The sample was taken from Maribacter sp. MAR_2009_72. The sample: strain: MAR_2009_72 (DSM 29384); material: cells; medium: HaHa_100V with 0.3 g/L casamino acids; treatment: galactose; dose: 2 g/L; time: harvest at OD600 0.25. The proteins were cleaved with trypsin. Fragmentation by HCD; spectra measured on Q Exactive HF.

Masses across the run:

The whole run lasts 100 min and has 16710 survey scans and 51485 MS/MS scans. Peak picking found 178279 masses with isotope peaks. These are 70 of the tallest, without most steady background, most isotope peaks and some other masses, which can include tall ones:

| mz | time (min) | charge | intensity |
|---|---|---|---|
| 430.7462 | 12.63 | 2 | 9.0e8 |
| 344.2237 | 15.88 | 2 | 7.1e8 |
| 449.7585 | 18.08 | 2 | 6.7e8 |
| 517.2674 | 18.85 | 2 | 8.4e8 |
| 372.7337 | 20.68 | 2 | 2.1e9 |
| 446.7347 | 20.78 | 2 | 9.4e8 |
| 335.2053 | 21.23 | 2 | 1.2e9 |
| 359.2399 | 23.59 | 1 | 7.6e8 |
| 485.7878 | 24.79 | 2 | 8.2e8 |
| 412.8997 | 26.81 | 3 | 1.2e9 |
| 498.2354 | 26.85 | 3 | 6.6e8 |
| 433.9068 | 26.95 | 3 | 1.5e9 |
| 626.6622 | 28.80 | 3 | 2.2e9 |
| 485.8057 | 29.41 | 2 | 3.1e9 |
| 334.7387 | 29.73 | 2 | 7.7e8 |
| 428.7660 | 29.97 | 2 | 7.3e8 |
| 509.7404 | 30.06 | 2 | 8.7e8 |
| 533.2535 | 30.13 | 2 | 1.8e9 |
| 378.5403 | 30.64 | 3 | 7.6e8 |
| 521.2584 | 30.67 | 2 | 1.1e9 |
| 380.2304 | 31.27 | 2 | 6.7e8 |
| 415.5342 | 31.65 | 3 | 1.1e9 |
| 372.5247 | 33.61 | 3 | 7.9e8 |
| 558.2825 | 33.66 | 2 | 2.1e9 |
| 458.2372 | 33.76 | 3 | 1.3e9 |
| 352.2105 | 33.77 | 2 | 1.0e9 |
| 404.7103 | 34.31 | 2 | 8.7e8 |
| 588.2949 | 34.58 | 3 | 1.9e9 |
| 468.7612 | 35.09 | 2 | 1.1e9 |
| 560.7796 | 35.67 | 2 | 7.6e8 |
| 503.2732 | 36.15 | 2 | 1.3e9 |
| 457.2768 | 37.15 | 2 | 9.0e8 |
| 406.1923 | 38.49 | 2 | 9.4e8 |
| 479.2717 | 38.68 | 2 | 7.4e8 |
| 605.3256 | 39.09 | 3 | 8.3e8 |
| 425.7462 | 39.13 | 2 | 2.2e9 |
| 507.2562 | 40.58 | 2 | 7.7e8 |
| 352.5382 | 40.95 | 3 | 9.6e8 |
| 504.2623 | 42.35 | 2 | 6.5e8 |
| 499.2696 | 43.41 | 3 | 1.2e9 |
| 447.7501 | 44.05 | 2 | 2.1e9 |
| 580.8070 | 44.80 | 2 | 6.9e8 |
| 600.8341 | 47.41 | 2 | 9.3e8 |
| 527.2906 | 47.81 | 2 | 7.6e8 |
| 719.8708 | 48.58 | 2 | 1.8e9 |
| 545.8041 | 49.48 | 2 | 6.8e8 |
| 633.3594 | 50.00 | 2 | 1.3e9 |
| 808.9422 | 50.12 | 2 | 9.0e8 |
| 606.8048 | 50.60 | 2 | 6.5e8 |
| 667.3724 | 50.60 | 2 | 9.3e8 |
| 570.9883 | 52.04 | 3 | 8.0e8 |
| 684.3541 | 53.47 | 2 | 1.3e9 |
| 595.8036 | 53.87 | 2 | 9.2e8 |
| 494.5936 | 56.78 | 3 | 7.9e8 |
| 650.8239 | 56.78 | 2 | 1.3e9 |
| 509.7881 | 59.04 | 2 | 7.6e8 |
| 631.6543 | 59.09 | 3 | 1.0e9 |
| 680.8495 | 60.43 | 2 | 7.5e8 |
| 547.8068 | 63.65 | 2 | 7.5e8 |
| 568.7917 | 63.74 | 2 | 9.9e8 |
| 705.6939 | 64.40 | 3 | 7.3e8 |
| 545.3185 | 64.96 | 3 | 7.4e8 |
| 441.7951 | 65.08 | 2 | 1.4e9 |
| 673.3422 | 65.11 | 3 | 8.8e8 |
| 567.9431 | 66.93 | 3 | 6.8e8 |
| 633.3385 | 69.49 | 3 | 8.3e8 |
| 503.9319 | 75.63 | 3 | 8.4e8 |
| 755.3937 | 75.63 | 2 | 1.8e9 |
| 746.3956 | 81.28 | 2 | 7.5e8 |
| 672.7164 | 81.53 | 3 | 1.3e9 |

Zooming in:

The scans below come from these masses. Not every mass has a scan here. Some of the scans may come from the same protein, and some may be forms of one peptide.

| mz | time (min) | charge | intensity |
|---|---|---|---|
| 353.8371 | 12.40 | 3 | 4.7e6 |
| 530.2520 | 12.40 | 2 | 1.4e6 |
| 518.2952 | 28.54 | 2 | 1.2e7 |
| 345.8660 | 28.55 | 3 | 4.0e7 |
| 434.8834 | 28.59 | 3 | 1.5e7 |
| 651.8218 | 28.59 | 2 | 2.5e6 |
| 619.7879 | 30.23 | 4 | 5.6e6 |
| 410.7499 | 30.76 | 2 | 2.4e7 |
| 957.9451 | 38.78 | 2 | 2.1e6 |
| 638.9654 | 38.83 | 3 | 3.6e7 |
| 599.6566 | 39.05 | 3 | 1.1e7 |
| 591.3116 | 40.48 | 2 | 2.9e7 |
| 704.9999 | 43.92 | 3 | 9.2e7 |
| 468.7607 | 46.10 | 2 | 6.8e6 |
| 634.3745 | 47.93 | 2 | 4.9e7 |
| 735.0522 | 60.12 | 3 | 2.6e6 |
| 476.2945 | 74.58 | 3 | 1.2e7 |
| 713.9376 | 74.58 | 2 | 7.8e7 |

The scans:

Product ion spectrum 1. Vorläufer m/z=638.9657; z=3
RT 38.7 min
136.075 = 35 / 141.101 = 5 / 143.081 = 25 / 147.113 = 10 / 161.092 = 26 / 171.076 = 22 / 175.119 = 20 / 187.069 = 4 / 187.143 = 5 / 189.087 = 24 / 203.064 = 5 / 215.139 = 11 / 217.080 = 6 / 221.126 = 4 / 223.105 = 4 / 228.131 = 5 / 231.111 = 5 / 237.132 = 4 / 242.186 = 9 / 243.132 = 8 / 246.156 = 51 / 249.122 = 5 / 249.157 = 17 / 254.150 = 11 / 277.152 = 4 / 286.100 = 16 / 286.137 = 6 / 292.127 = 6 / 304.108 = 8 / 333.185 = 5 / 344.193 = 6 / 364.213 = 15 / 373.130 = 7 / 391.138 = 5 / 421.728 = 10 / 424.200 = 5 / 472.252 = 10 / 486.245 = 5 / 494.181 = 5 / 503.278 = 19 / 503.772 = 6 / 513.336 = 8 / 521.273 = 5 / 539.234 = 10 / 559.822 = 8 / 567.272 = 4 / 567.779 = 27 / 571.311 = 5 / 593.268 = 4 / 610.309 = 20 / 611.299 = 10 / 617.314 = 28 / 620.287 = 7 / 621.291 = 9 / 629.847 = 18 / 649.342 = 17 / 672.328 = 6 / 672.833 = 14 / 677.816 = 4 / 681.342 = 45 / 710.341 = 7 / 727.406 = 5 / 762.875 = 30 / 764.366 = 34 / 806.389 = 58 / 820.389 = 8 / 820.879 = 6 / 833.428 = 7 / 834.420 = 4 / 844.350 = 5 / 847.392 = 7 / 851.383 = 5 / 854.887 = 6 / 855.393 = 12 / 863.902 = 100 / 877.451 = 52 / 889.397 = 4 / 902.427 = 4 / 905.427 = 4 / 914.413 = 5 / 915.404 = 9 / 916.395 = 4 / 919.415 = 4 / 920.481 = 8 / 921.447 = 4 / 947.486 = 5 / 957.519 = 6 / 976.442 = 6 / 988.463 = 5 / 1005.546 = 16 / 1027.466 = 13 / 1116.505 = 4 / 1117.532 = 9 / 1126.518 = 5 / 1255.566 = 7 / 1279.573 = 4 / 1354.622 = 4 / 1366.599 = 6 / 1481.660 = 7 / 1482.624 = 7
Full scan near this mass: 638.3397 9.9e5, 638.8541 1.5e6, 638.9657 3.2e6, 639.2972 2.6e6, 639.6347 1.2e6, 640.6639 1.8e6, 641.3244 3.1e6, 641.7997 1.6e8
Explained peaks:
ion	m/z
y1 +R	175.119
y2 +A	246.156
y4 +PE	472.252
y6^2 +RV	364.213
y7^2 +D	421.728
y8^2 +E	486.245
y9^2 +Y	567.779
y10^2 +V	617.314
y11^2 +Q	681.342
y12^2 +Y	762.875
y13^2 +S	806.389
y14^2 +D	863.902
b2 +ST	189.087
y9-17	1117.532
y11-17^2	672.833
y14-17^2	855.393
y15-18^2	905.427
b2-18	171.076
b3-18	286.100
b4-18	373.130
a2	161.092
int(DS)	203.064
int(TD)	217.080
int(QV)	228.131
int(YQ)	292.127
Imm-Y	136.075
Candidate sequences:
1) STDSYQVYEDRVPEAR: 0.99

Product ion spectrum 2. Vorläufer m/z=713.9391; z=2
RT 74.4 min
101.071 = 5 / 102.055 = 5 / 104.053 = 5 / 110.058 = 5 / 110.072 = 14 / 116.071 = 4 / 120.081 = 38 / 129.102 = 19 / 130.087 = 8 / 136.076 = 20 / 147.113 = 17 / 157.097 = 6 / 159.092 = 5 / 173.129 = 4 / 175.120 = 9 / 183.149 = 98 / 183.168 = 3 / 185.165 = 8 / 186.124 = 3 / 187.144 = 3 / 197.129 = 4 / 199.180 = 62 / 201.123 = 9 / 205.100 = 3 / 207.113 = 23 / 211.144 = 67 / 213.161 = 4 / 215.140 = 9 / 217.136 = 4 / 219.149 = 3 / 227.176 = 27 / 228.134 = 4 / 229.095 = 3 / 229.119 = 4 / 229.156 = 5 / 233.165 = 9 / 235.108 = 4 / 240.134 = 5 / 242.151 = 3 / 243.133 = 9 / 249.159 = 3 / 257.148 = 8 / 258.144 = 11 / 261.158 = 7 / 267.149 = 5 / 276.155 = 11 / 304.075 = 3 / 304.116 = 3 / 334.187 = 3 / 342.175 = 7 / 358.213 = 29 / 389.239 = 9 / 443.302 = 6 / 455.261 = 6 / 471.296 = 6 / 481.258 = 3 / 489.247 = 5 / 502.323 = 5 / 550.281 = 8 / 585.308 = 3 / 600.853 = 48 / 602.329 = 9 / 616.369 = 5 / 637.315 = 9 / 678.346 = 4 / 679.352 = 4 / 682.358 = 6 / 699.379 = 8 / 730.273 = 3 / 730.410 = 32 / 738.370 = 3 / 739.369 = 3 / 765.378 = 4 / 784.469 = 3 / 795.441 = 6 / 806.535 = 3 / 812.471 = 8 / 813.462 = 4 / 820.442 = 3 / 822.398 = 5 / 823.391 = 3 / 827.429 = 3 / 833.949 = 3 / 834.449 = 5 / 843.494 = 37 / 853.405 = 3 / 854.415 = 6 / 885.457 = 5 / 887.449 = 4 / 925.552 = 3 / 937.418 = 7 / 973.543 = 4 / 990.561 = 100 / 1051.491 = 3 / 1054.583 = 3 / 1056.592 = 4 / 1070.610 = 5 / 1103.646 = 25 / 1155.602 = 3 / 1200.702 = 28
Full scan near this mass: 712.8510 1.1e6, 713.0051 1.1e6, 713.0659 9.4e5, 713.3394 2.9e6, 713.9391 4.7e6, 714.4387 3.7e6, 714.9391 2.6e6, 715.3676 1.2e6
Explained peaks:
ion	m/z
y1 +K	147.113
y2 +E	276.155
y3 +I	389.239
y4 +I	502.323
y5 +N	616.369
y6 +N	730.410
y7 +I	843.494
y8 +F	990.561
y9 +L	1103.646
y10 +P	1200.702
y10^2	600.853
b2 +LI	227.176
b8	925.552
y1-18	129.102
y1-17	130.087
y2-18	258.144
y8-17	973.543
a2	199.180
int(IP-28)	183.149
int(IP)	211.144
int(IE-28)	215.140
int(IN)	228.134
int(NN)	229.095
int(LF-28)	233.165
int(IE)	243.133
int(LF)	261.158
int(INN)	342.175
int(PLF)	358.213
int(INNI)	455.261
int(IPLF)	471.296
int(FINN)	489.247
int(PLFINN)	699.379
Imm-E	102.055
Imm-F	120.081
Candidate sequences:
1) LIPLFINNIIEK: 0.99

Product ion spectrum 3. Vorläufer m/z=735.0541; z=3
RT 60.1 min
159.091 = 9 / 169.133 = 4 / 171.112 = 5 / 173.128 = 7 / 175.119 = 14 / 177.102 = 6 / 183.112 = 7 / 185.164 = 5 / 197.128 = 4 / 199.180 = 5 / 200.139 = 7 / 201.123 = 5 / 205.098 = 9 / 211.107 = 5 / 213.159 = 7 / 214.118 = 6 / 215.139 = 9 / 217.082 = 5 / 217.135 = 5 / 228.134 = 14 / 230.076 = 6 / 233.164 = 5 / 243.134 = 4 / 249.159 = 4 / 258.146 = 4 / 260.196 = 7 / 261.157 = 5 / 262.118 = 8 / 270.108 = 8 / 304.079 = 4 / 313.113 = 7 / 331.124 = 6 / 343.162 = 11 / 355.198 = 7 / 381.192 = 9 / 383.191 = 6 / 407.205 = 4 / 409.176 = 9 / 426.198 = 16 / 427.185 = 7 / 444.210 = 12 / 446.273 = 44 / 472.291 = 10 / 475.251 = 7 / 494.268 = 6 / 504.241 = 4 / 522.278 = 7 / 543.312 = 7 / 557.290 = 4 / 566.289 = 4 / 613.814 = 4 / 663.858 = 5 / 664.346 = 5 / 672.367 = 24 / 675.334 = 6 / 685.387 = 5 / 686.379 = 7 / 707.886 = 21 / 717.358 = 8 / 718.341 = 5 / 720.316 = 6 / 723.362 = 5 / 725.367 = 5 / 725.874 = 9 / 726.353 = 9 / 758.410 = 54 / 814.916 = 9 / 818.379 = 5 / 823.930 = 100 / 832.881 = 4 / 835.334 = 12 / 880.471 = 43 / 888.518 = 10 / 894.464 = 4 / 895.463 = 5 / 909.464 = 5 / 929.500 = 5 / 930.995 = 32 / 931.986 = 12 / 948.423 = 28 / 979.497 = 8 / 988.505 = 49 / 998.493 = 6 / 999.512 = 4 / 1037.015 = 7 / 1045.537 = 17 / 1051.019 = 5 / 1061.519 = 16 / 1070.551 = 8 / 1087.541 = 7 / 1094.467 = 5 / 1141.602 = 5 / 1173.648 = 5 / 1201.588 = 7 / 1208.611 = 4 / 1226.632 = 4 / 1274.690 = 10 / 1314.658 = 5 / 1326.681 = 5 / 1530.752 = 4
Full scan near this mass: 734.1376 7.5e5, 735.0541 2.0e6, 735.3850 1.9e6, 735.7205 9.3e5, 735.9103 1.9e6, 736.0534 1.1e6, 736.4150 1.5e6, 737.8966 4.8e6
Explained peaks:
ion	m/z
y1 +R	175.119
y4 +GIT	446.273
y8^2	472.291
y12^2	672.367
y13^2 +A	707.886
y14^2 +T	758.410
y15^2 +M	823.930
y16^2 +L	880.471
y17^2 +T	930.995
y18^2 +D	988.505
y19^2 +N	1045.537
b2 +IN	228.134
b3 +D	343.162
b4 +T	444.210
b5 +L	557.290
y12-17^2	663.858
y18-18^2	979.497
y19-17^2	1037.015
b2-17	211.107
b4-18	426.198
b4-17	427.185
a2	200.139
int(GI)	171.112
int(TL-18)	197.128
int(TL)	215.139
int(DT)	217.082
int(ND)	230.076
int(NDT-18)	313.113
int(NDT)	331.124
Candidate sequences:
1) INDTLMTAPTSDRILDGITR: 0.99

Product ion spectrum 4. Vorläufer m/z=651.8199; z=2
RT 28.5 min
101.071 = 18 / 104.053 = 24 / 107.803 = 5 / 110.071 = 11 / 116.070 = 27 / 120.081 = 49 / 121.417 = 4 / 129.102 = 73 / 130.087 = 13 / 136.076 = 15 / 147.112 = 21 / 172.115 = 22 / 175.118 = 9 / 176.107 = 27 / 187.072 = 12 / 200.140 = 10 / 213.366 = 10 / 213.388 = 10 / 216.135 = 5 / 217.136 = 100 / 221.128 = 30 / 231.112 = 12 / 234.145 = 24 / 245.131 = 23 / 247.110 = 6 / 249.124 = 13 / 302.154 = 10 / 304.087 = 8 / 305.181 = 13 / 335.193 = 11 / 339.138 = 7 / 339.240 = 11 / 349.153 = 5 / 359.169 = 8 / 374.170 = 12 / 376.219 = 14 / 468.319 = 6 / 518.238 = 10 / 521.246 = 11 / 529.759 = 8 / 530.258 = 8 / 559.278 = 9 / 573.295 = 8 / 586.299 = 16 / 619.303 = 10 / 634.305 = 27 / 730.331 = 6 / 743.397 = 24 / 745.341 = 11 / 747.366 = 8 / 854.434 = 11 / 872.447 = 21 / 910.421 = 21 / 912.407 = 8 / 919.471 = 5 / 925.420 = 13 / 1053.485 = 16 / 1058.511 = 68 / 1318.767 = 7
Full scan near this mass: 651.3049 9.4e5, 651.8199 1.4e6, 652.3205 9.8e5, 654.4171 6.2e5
Explained peaks:
ion	m/z
y1 +K	147.112
y3 +ST	335.193
y5 +TH	573.295
y7 +GL	743.397
y8 +E	872.447
y10 +GE	1058.511
y10^2	529.759
y11^2 +L	586.299
b2 +ML	245.131
b3 +G	302.154
b7	730.331
y1-18	129.102
y1-17	130.087
y8-18	854.434
y10-17^2	521.246
a2	217.136
Imm-M	104.053
Imm-H	110.071
y10^2 iso1	530.258
Candidate sequences:
1) MLGEEGLTHSTK: 0.98

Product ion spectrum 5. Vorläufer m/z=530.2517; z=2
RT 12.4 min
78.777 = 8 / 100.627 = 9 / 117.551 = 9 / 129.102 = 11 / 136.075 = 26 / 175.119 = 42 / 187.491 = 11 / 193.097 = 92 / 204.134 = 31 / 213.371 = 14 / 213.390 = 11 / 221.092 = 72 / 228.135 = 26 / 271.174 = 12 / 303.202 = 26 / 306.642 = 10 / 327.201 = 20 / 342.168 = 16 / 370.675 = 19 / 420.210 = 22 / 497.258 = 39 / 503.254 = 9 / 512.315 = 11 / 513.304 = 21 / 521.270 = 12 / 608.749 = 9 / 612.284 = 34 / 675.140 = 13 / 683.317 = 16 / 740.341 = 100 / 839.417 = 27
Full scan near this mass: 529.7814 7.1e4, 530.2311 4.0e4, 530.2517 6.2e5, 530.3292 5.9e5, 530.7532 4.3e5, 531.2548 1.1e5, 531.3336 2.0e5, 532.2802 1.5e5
Explained peaks:
ion	m/z
y1 +R	175.119
y4 +GQH	497.258
y5 +D	612.284
y5^2	306.642
y6 +A	683.317
y6^2	342.168
y7 +G	740.341
y7^2	370.675
y8 +V	839.417
y8^2	420.210
b2 +GY	221.092
a2	193.097
int(VGA)	228.135
Imm-Y	136.075
Candidate sequences:
1) GYVGADGQHR: 0.99

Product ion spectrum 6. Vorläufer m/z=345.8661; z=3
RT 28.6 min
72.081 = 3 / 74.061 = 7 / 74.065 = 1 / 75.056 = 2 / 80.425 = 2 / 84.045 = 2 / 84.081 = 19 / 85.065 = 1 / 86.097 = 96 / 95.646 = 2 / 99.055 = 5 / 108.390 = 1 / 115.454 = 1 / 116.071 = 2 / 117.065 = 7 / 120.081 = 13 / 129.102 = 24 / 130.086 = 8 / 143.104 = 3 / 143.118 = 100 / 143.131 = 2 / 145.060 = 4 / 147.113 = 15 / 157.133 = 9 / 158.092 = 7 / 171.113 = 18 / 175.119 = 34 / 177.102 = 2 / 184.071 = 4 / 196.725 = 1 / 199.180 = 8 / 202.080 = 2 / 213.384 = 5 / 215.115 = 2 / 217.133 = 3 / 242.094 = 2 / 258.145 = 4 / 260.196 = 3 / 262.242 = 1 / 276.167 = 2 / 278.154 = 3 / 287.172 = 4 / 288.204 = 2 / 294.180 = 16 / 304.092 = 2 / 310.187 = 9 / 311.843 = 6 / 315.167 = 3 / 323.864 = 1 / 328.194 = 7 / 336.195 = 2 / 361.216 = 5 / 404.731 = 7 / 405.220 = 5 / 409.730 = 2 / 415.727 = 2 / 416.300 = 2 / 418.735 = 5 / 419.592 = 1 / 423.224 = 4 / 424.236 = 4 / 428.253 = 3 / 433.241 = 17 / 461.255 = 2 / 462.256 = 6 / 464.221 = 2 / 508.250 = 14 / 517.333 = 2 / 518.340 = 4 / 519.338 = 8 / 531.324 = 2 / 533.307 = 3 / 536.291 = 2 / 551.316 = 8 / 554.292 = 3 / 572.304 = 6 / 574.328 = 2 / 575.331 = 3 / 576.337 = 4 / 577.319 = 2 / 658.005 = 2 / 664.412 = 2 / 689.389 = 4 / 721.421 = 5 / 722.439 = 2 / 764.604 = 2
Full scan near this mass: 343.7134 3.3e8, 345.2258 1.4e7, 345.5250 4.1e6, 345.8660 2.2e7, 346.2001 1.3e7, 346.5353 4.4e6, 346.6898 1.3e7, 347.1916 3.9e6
Explained peaks:
ion	m/z
y1 +K	147.113
y1^2	74.061
y2 +F	294.180
y3 +E	423.224
y4 +K	551.316
y4^2	276.167
y5 +I	664.412
y6 +G	721.421
y6^2	361.216
y7^2 +S	404.731
y8^2 +G	433.241
b2 +GL	171.113
b4 +GS	315.167
y1-18	129.102
y1-17	130.086
y4-18	533.307
y8-18^2	424.236
a2	143.118
a4	287.172
int(GS-28)	117.065
int(GS)	145.060
int(GSG-18)	184.071
int(GSG)	202.080
int(KE)	258.145
int(GIKE)	428.253
Imm-E-18	84.045
Imm-K-17	84.081
Imm-L/I	86.097
Imm-F	120.081
Candidate sequences:
1) GLGSGIKEFK: 0.99
Source protein: Sec-independent protein translocase protein TatA (tatA, A0A1H4L303, Maribacter dokdonensis)

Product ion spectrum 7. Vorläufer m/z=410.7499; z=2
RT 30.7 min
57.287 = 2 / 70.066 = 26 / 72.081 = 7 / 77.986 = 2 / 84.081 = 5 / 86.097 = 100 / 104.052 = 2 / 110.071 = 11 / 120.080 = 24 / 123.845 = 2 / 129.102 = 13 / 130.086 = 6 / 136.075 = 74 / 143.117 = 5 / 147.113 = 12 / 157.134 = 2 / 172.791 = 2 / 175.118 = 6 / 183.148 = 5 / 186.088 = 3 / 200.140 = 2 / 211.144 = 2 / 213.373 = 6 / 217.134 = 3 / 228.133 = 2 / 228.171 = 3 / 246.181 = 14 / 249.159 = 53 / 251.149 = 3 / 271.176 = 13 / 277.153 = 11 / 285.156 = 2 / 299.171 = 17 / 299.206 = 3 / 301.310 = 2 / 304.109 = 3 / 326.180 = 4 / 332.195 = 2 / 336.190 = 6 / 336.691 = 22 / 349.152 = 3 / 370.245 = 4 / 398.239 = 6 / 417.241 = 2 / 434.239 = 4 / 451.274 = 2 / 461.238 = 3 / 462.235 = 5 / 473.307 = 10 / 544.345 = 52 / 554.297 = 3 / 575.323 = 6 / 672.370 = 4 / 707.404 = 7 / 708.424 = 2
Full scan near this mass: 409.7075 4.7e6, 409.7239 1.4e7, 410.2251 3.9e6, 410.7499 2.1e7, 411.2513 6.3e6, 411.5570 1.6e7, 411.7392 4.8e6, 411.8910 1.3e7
Explained peaks:
ion	m/z
y1 +K	147.113
y2 +V	246.181
y5 +GGI	473.307
y6 +A	544.345
y7 +Y	707.404
b2 +LY	277.153
b5 +AGG	462.235
b6 +I	575.323
y1-18	129.102
y1-17	130.086
y2-18	228.171
a2	249.159
a5	434.239
int(AGG)	186.088
int(GGI)	228.133
int(AGGI)	299.171
int(YAGG)	349.152
Imm-V	72.081
Imm-K-17	84.081
Imm-L/I	86.097
Imm-Y	136.075
Candidate sequences:
1) LYAGGIVK: 0.99
Source protein: Lon N-terminal domain-containing protein (SAMN05192545_2266, A0ABY0ULS2, Maribacter dokdonensis)

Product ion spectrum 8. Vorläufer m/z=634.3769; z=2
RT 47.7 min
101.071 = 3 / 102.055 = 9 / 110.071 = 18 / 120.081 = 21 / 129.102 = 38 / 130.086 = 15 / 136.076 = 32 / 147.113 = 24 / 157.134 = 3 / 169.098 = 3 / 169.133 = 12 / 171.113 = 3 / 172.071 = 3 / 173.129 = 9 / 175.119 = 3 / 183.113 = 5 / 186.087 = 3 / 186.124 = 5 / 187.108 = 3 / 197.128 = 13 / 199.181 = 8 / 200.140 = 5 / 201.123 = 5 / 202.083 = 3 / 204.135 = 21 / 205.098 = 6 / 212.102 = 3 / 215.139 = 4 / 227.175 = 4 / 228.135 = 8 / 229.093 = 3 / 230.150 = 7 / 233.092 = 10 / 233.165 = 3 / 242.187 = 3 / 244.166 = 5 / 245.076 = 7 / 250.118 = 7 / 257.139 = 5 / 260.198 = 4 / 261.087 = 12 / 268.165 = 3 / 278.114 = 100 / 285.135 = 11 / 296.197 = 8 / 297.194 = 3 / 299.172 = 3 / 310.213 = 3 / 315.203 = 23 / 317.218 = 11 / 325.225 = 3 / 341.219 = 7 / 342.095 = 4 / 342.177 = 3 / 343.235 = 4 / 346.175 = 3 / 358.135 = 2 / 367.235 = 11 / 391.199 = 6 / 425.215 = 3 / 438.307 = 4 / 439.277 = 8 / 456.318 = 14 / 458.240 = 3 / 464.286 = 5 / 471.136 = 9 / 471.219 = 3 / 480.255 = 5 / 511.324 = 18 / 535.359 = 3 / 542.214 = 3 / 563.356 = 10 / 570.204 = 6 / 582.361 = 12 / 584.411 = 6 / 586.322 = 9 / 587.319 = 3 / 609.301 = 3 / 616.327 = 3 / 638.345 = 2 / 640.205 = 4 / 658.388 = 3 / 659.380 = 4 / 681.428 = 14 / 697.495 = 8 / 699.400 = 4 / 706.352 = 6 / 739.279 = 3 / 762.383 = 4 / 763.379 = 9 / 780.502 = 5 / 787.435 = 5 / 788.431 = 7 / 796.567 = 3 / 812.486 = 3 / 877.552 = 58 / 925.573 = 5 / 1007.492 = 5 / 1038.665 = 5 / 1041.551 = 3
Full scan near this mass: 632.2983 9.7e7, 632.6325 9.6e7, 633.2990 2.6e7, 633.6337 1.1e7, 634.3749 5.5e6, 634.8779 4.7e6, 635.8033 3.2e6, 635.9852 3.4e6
Explained peaks:
ion	m/z
y1 +K	147.113
y3 +PA	315.203
y5 +PV	511.324
y6 +A	582.361
y7 +V	681.428
y7^2	341.219
y8 +V	780.502
y9 +P	877.552
y9^2	439.277
b2 +YN	278.114
b3 +I	391.199
b5 +PV	587.319
y1-18	129.102
y1-17	130.086
y2-18	200.140
y2-17	201.123
y3-18	297.194
b2-17	261.087
b4-17	471.219
a2	250.118
int(AP)	169.098
int(PV-28)	169.133
int(VA)	171.113
int(PV)	197.128
int(NI)	228.135
int(VAP)	268.165
int(PVV)	296.197
int(IPV)	310.213
int(PVVA)	367.235
int(PVVAP)	464.286
int(PVVAPV)	563.356
Imm-Y	136.076
Candidate sequences:
1) YNIPVVAPVPAK: 0.99

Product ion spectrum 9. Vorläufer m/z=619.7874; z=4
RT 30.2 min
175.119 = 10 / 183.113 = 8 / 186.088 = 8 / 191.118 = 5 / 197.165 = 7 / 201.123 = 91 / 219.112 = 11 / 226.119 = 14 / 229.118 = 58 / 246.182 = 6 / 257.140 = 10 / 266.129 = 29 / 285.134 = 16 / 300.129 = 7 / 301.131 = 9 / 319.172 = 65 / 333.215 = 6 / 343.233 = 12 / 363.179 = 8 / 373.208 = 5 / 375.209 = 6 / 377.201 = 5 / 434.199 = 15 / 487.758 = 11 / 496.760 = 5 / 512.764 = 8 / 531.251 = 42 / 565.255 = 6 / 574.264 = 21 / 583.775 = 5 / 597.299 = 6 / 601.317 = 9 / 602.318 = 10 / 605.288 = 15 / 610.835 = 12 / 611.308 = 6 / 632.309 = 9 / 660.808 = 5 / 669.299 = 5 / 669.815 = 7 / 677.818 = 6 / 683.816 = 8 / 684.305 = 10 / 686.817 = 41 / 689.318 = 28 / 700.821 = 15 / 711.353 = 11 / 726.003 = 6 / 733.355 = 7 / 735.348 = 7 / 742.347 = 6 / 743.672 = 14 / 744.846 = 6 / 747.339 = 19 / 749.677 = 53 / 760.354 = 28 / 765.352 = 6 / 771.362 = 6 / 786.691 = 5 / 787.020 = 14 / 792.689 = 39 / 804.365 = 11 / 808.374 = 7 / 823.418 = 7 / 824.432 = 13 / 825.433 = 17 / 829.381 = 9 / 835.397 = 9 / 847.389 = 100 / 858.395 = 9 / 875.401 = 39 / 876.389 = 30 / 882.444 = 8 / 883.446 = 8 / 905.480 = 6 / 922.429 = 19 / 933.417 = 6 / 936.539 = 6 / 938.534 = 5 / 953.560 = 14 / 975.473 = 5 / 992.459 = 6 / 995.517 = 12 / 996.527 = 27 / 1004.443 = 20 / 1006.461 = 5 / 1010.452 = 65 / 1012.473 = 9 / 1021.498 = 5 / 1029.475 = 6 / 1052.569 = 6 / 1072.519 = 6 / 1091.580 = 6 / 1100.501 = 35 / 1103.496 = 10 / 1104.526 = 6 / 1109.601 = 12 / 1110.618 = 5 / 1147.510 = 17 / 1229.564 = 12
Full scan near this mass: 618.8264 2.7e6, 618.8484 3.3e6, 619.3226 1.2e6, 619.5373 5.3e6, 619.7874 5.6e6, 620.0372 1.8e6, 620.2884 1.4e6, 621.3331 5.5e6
Explained peaks:
ion	m/z
y1 +R	175.119
y3 +GS	319.172
y4 +D	434.199
y5 +P	531.251
y5^2	266.129
y6 +T	632.309
y7 +G	689.318
y8 +A	760.354
y9 +S	847.389
y10 +Y	1010.452
y11 +H	1147.510
y11^2	574.264
y13^2 +PQ	686.817
y20^3	726.003
y21^3 +A	749.677
y22^3 +E	792.689
b2 +VE	229.118
b10	1103.496
b13^2 +PQH	733.355
b15^2 +YS	858.395
b17^2 +AG	922.429
y8-18	742.347
y9-18	829.381
y11-18^2	565.255
y13-18^2	677.818
y19-17^2	1006.461
b19-18^2	1012.473
a2	201.123
int(AF-28)	191.118
int(AF)	219.112
int(PQ)	226.119
int(HY)	301.131
int(PQH)	363.179
int(PQHYSA)	684.305
Candidate sequences:
1) VEAFREQDGAPQHYSAGTPDGSR as its M+1 isotope: 0.99

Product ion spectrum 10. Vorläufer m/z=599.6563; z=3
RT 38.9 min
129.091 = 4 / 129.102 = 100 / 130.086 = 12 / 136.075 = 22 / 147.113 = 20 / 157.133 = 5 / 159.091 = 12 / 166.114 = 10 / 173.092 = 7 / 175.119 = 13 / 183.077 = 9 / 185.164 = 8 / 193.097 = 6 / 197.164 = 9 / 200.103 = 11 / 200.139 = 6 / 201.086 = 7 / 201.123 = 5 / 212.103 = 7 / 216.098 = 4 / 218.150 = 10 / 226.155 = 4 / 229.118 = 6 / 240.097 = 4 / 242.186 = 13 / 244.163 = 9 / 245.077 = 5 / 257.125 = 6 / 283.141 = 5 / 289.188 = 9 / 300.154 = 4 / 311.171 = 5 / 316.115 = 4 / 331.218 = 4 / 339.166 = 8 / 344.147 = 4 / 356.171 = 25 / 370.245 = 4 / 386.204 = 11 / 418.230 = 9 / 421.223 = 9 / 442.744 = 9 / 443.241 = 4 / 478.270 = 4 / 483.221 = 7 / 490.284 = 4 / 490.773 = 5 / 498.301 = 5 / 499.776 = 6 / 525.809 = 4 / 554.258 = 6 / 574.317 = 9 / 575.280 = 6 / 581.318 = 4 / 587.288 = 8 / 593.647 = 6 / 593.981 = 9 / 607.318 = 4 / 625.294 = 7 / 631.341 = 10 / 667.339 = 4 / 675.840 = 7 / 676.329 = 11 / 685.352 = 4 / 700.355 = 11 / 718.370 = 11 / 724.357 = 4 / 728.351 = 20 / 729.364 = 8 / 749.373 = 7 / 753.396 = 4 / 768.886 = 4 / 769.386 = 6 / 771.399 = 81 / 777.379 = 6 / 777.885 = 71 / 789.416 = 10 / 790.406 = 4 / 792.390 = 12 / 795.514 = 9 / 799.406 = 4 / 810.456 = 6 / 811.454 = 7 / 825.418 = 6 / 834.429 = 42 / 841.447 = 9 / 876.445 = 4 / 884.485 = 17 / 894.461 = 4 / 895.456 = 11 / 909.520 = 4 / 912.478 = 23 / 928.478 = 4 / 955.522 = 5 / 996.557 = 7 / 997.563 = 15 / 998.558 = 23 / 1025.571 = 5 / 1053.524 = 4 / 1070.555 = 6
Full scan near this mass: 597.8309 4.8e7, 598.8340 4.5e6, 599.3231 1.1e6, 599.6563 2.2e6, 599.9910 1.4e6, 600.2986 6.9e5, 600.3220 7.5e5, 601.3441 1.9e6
Explained peaks:
ion	m/z
y1 +R	175.119
y2 +R	331.218
y2^2	166.114
y11^2	675.840
y12^2 +F	749.373
y13^2 +G	777.885
y14^2 +L	834.429
b2 +KL	242.186
y3-17	443.241
y5-17	587.288
y13-18^2	768.886
y14-18^2	825.418
b13-18^2	724.357
prec-17^3	593.647
Imm-Y	136.075
prec-17^3 iso1	593.981
y13-18^2 iso1	769.386
Candidate sequences:
1) KLGFNEYQLVSGERR as its M+1 isotope: 0.85
2) something unlisted: 0.15

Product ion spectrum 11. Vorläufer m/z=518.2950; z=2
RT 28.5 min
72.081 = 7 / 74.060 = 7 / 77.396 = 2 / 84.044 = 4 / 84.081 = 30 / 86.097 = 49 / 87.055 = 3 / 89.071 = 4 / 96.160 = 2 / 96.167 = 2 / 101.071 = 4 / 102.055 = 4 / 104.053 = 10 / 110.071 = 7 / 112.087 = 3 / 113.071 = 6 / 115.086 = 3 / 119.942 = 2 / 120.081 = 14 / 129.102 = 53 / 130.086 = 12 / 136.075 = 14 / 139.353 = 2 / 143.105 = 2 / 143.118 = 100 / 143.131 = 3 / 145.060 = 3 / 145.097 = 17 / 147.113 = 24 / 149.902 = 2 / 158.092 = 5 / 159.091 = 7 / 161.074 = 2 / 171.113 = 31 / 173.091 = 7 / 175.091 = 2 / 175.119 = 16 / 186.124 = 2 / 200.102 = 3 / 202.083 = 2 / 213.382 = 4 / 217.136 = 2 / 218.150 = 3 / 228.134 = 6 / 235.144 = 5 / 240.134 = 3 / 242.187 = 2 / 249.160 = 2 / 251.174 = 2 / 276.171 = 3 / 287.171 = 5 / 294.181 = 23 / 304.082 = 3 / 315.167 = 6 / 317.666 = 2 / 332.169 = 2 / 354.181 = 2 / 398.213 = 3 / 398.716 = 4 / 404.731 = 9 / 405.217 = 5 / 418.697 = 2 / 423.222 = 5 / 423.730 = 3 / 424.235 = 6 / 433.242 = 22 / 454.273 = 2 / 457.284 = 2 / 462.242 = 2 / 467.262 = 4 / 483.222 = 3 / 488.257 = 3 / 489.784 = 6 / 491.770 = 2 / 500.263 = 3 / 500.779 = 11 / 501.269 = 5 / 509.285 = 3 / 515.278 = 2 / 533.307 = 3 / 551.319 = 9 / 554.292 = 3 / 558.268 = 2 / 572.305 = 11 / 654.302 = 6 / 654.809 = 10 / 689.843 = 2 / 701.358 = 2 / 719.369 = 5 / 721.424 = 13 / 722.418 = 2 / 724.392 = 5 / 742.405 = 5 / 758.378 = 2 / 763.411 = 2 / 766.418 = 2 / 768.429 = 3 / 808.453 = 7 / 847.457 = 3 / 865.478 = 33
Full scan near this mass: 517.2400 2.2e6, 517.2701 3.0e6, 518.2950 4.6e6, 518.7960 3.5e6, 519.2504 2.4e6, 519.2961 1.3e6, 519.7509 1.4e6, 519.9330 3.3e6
The same neutral mass as scan 6, in a different charge state and at about the same time. Recurring here: that scan's b4, y1, y2, y3, y4, y6, y7^2 and y8^2.
Explained peaks:
ion	m/z
y1 +K	147.113
y2 +F	294.181
y3 +E	423.222
y4 +K	551.319
y6 +GI	721.424
y7 +S	808.453
y7^2	404.731
y8 +G	865.478
y8^2	433.242
y9^2 +L	489.784
b2 +GL	171.113
b3 +G	228.134
b4 +S	315.167
b8	742.405
y1-18	129.102
y1-17	130.086
y2-18	276.171
y3-18	405.217
y4-18	533.307
y8-18^2	424.235
b6-18	467.262
b8-18	724.392
a2	143.118
a4	287.171
prec-18^2	509.285
int(GS)	145.060
int(GSG)	202.083
int(IK)	242.187
Imm-E-18	84.044
Imm-K-17	84.081
Imm-L/I	86.097
Imm-E	102.055
Imm-F	120.081
Candidate sequences:
1) GLGSGIKEFK: 0.99
Source protein: Sec-independent protein translocase protein TatA (tatA, A0A1H4L303, Maribacter dokdonensis)

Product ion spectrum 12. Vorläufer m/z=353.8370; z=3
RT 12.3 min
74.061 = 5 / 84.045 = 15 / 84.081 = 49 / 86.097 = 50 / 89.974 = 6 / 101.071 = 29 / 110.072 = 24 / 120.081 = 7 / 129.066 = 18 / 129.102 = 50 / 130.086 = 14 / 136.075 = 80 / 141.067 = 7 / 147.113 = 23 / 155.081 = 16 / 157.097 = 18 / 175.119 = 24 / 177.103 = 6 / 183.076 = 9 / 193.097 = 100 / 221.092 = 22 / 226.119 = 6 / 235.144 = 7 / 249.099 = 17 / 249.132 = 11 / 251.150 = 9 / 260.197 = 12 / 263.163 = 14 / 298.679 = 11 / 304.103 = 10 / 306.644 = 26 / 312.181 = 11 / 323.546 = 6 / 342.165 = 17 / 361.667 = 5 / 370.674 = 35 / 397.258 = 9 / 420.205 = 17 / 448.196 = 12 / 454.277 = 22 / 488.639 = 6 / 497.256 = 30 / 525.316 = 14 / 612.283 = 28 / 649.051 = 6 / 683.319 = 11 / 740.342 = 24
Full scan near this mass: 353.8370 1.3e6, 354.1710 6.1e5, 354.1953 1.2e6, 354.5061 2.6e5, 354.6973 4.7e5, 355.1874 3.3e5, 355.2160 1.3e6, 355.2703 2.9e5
The same neutral mass as scan 5, at another charge and at about the same time. Shared peaks include scan 5's y4, y5, y5^2, y6, y6^2, y7, y7^2 and y8^2.
Explained peaks:
ion	m/z
y1 +R	175.119
y2 +H	312.181
y4 +GQ	497.256
y4^2	249.132
y5 +D	612.283
y5^2	306.644
y6 +A	683.319
y6^2	342.165
y7 +G	740.342
y7^2	370.674
y8^2 +V	420.205
b2 +GY	221.092
y7-18^2	361.667
a2	193.097
int(GA)	129.066
int(VG-28)	129.102
int(VG)	157.097
Imm-Q-17	84.045
Imm-Q	101.071
Imm-H	110.072
Imm-Y	136.075
Candidate sequences:
1) GYVGADGQHR: 0.99

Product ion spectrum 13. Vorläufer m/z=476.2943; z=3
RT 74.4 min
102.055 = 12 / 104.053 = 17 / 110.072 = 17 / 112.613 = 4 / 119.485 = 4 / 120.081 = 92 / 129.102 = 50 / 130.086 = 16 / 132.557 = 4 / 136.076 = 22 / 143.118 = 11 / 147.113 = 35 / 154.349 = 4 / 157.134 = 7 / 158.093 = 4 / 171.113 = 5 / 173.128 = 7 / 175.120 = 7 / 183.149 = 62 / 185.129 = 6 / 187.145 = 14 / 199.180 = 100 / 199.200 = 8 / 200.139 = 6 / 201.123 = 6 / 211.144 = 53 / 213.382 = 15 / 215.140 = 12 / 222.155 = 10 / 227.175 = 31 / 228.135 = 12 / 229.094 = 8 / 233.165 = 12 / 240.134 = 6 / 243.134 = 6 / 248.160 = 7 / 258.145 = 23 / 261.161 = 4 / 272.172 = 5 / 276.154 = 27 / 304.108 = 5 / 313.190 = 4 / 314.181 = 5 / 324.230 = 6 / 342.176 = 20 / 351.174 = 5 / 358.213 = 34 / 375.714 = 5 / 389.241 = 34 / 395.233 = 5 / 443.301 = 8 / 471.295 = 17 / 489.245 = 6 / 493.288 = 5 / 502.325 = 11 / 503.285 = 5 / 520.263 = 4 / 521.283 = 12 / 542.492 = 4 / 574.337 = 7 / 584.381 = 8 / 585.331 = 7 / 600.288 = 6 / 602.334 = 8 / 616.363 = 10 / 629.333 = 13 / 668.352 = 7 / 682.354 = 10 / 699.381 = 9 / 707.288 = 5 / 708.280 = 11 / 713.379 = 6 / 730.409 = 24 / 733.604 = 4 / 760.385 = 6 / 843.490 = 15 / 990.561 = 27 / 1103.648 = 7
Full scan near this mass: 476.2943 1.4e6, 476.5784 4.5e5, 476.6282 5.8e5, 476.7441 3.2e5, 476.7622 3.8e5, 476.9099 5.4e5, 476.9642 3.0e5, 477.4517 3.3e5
Same neutral mass as scan 2, in a different charge state and at about the same time. Shared peaks include scan 2's y2, y3, y4, y5, y6, y7, y8 and y9.
Explained peaks:
ion	m/z
y1 +K	147.113
y2 +E	276.154
y3 +I	389.241
y4 +I	502.325
y5 +N	616.363
y6 +N	730.409
y7 +I	843.490
y8 +F	990.561
y9 +L	1103.648
b2 +LI	227.175
b3 +P	324.230
b5 +LF	584.381
y1-18	129.102
y1-17	130.086
y2-18	258.145
y6-17	713.379
a2	199.180
int(IP-28)	183.149
int(IN-28)	200.139
int(IP)	211.144
int(IE-28)	215.140
int(IN)	228.135
int(NN)	229.094
int(LF-28)	233.165
int(IE)	243.134
int(LF)	261.161
int(INN)	342.176
int(PLF)	358.213
int(IPLF)	471.295
int(FINN)	489.245
int(PLFINN)	699.381
Imm-E	102.055
Imm-F	120.081
Candidate sequences:
1) LIPLFINNIIEK: 0.99

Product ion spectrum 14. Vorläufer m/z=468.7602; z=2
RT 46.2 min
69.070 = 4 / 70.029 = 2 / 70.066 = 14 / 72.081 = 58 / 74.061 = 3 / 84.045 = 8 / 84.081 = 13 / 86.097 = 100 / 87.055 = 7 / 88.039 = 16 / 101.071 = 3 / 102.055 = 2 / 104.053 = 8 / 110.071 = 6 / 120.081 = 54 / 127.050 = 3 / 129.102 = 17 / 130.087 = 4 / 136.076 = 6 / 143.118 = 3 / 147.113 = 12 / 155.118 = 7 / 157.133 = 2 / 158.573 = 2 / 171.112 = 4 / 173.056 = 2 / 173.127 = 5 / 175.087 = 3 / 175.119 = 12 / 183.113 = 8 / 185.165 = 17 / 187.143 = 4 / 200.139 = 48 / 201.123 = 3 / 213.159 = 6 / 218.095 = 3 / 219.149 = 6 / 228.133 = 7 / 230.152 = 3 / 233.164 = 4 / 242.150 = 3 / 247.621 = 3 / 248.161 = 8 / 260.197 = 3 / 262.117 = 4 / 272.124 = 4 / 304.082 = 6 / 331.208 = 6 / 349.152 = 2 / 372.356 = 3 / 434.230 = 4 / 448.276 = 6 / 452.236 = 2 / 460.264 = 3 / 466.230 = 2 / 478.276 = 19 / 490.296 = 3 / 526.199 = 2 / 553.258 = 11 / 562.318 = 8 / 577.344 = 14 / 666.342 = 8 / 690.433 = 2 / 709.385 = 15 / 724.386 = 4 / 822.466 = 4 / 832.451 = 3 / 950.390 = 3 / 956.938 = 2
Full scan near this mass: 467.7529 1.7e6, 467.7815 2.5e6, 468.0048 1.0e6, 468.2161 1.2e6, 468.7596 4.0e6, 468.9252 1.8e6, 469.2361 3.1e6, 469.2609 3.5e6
Explained peaks:
ion	m/z
y1 +K	147.113
y2 +T	248.161
y4 +SL	448.276
y5 +N	562.318
y6 +F	709.385
y7 +L	822.466
b2 +NL	228.133
y1-18	129.102
y1-17	130.087
y2-18	230.152
a1	87.055
a2	200.139
int(SL-28)	173.127
int(SL-18)	183.113
int(SL)	201.123
int(FN)	262.117
int(FNS)	349.152
Imm-T	74.061
Imm-K-17	84.081
Imm-L/I	86.097
Imm-F	120.081
Candidate sequences:
1) NLFNSLTK: 0.99
Apparently also in the isolation window: GDVLSGFDK [z=2] - b2 173.056, b3 272.124, y4 466.230, y5 553.258, y6 666.342

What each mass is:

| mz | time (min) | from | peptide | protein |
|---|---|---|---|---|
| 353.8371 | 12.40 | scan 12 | GYVGADGQHR | - |
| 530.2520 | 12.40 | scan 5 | GYVGADGQHR | - |
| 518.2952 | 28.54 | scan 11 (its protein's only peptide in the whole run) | GLGSGIKEFK | tatA (rests on one peptide) |
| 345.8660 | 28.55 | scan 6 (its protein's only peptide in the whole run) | GLGSGIKEFK | tatA (rests on one peptide) |
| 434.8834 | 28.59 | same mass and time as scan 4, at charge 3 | MLGEEGLTHSTK | - |
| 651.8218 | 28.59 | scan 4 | MLGEEGLTHSTK | - |
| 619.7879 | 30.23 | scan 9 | VEAFREQDGAPQHYSAGTPDGSR as its M+1 isotope | - |
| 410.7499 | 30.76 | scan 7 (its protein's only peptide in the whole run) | LYAGGIVK | Lon N-terminal domain-containing protein (A0ABY0ULS2) (rests on one peptide) |
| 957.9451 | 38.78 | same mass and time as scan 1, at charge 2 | STDSYQVYEDRVPEAR | - |
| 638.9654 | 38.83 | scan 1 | STDSYQVYEDRVPEAR | - |
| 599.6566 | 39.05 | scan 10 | KLGFNEYQLVSGERR as its M+1 isotope | - |
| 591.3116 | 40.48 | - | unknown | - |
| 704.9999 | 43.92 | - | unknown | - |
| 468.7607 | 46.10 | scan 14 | NLFNSLTK | - |
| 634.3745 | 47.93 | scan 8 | YNIPVVAPVPAK | - |
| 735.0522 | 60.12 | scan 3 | INDTLMTAPTSDRILDGITR | - |
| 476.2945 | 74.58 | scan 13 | LIPLFINNIIEK | - |
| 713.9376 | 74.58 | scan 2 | LIPLFINNIIEK | - |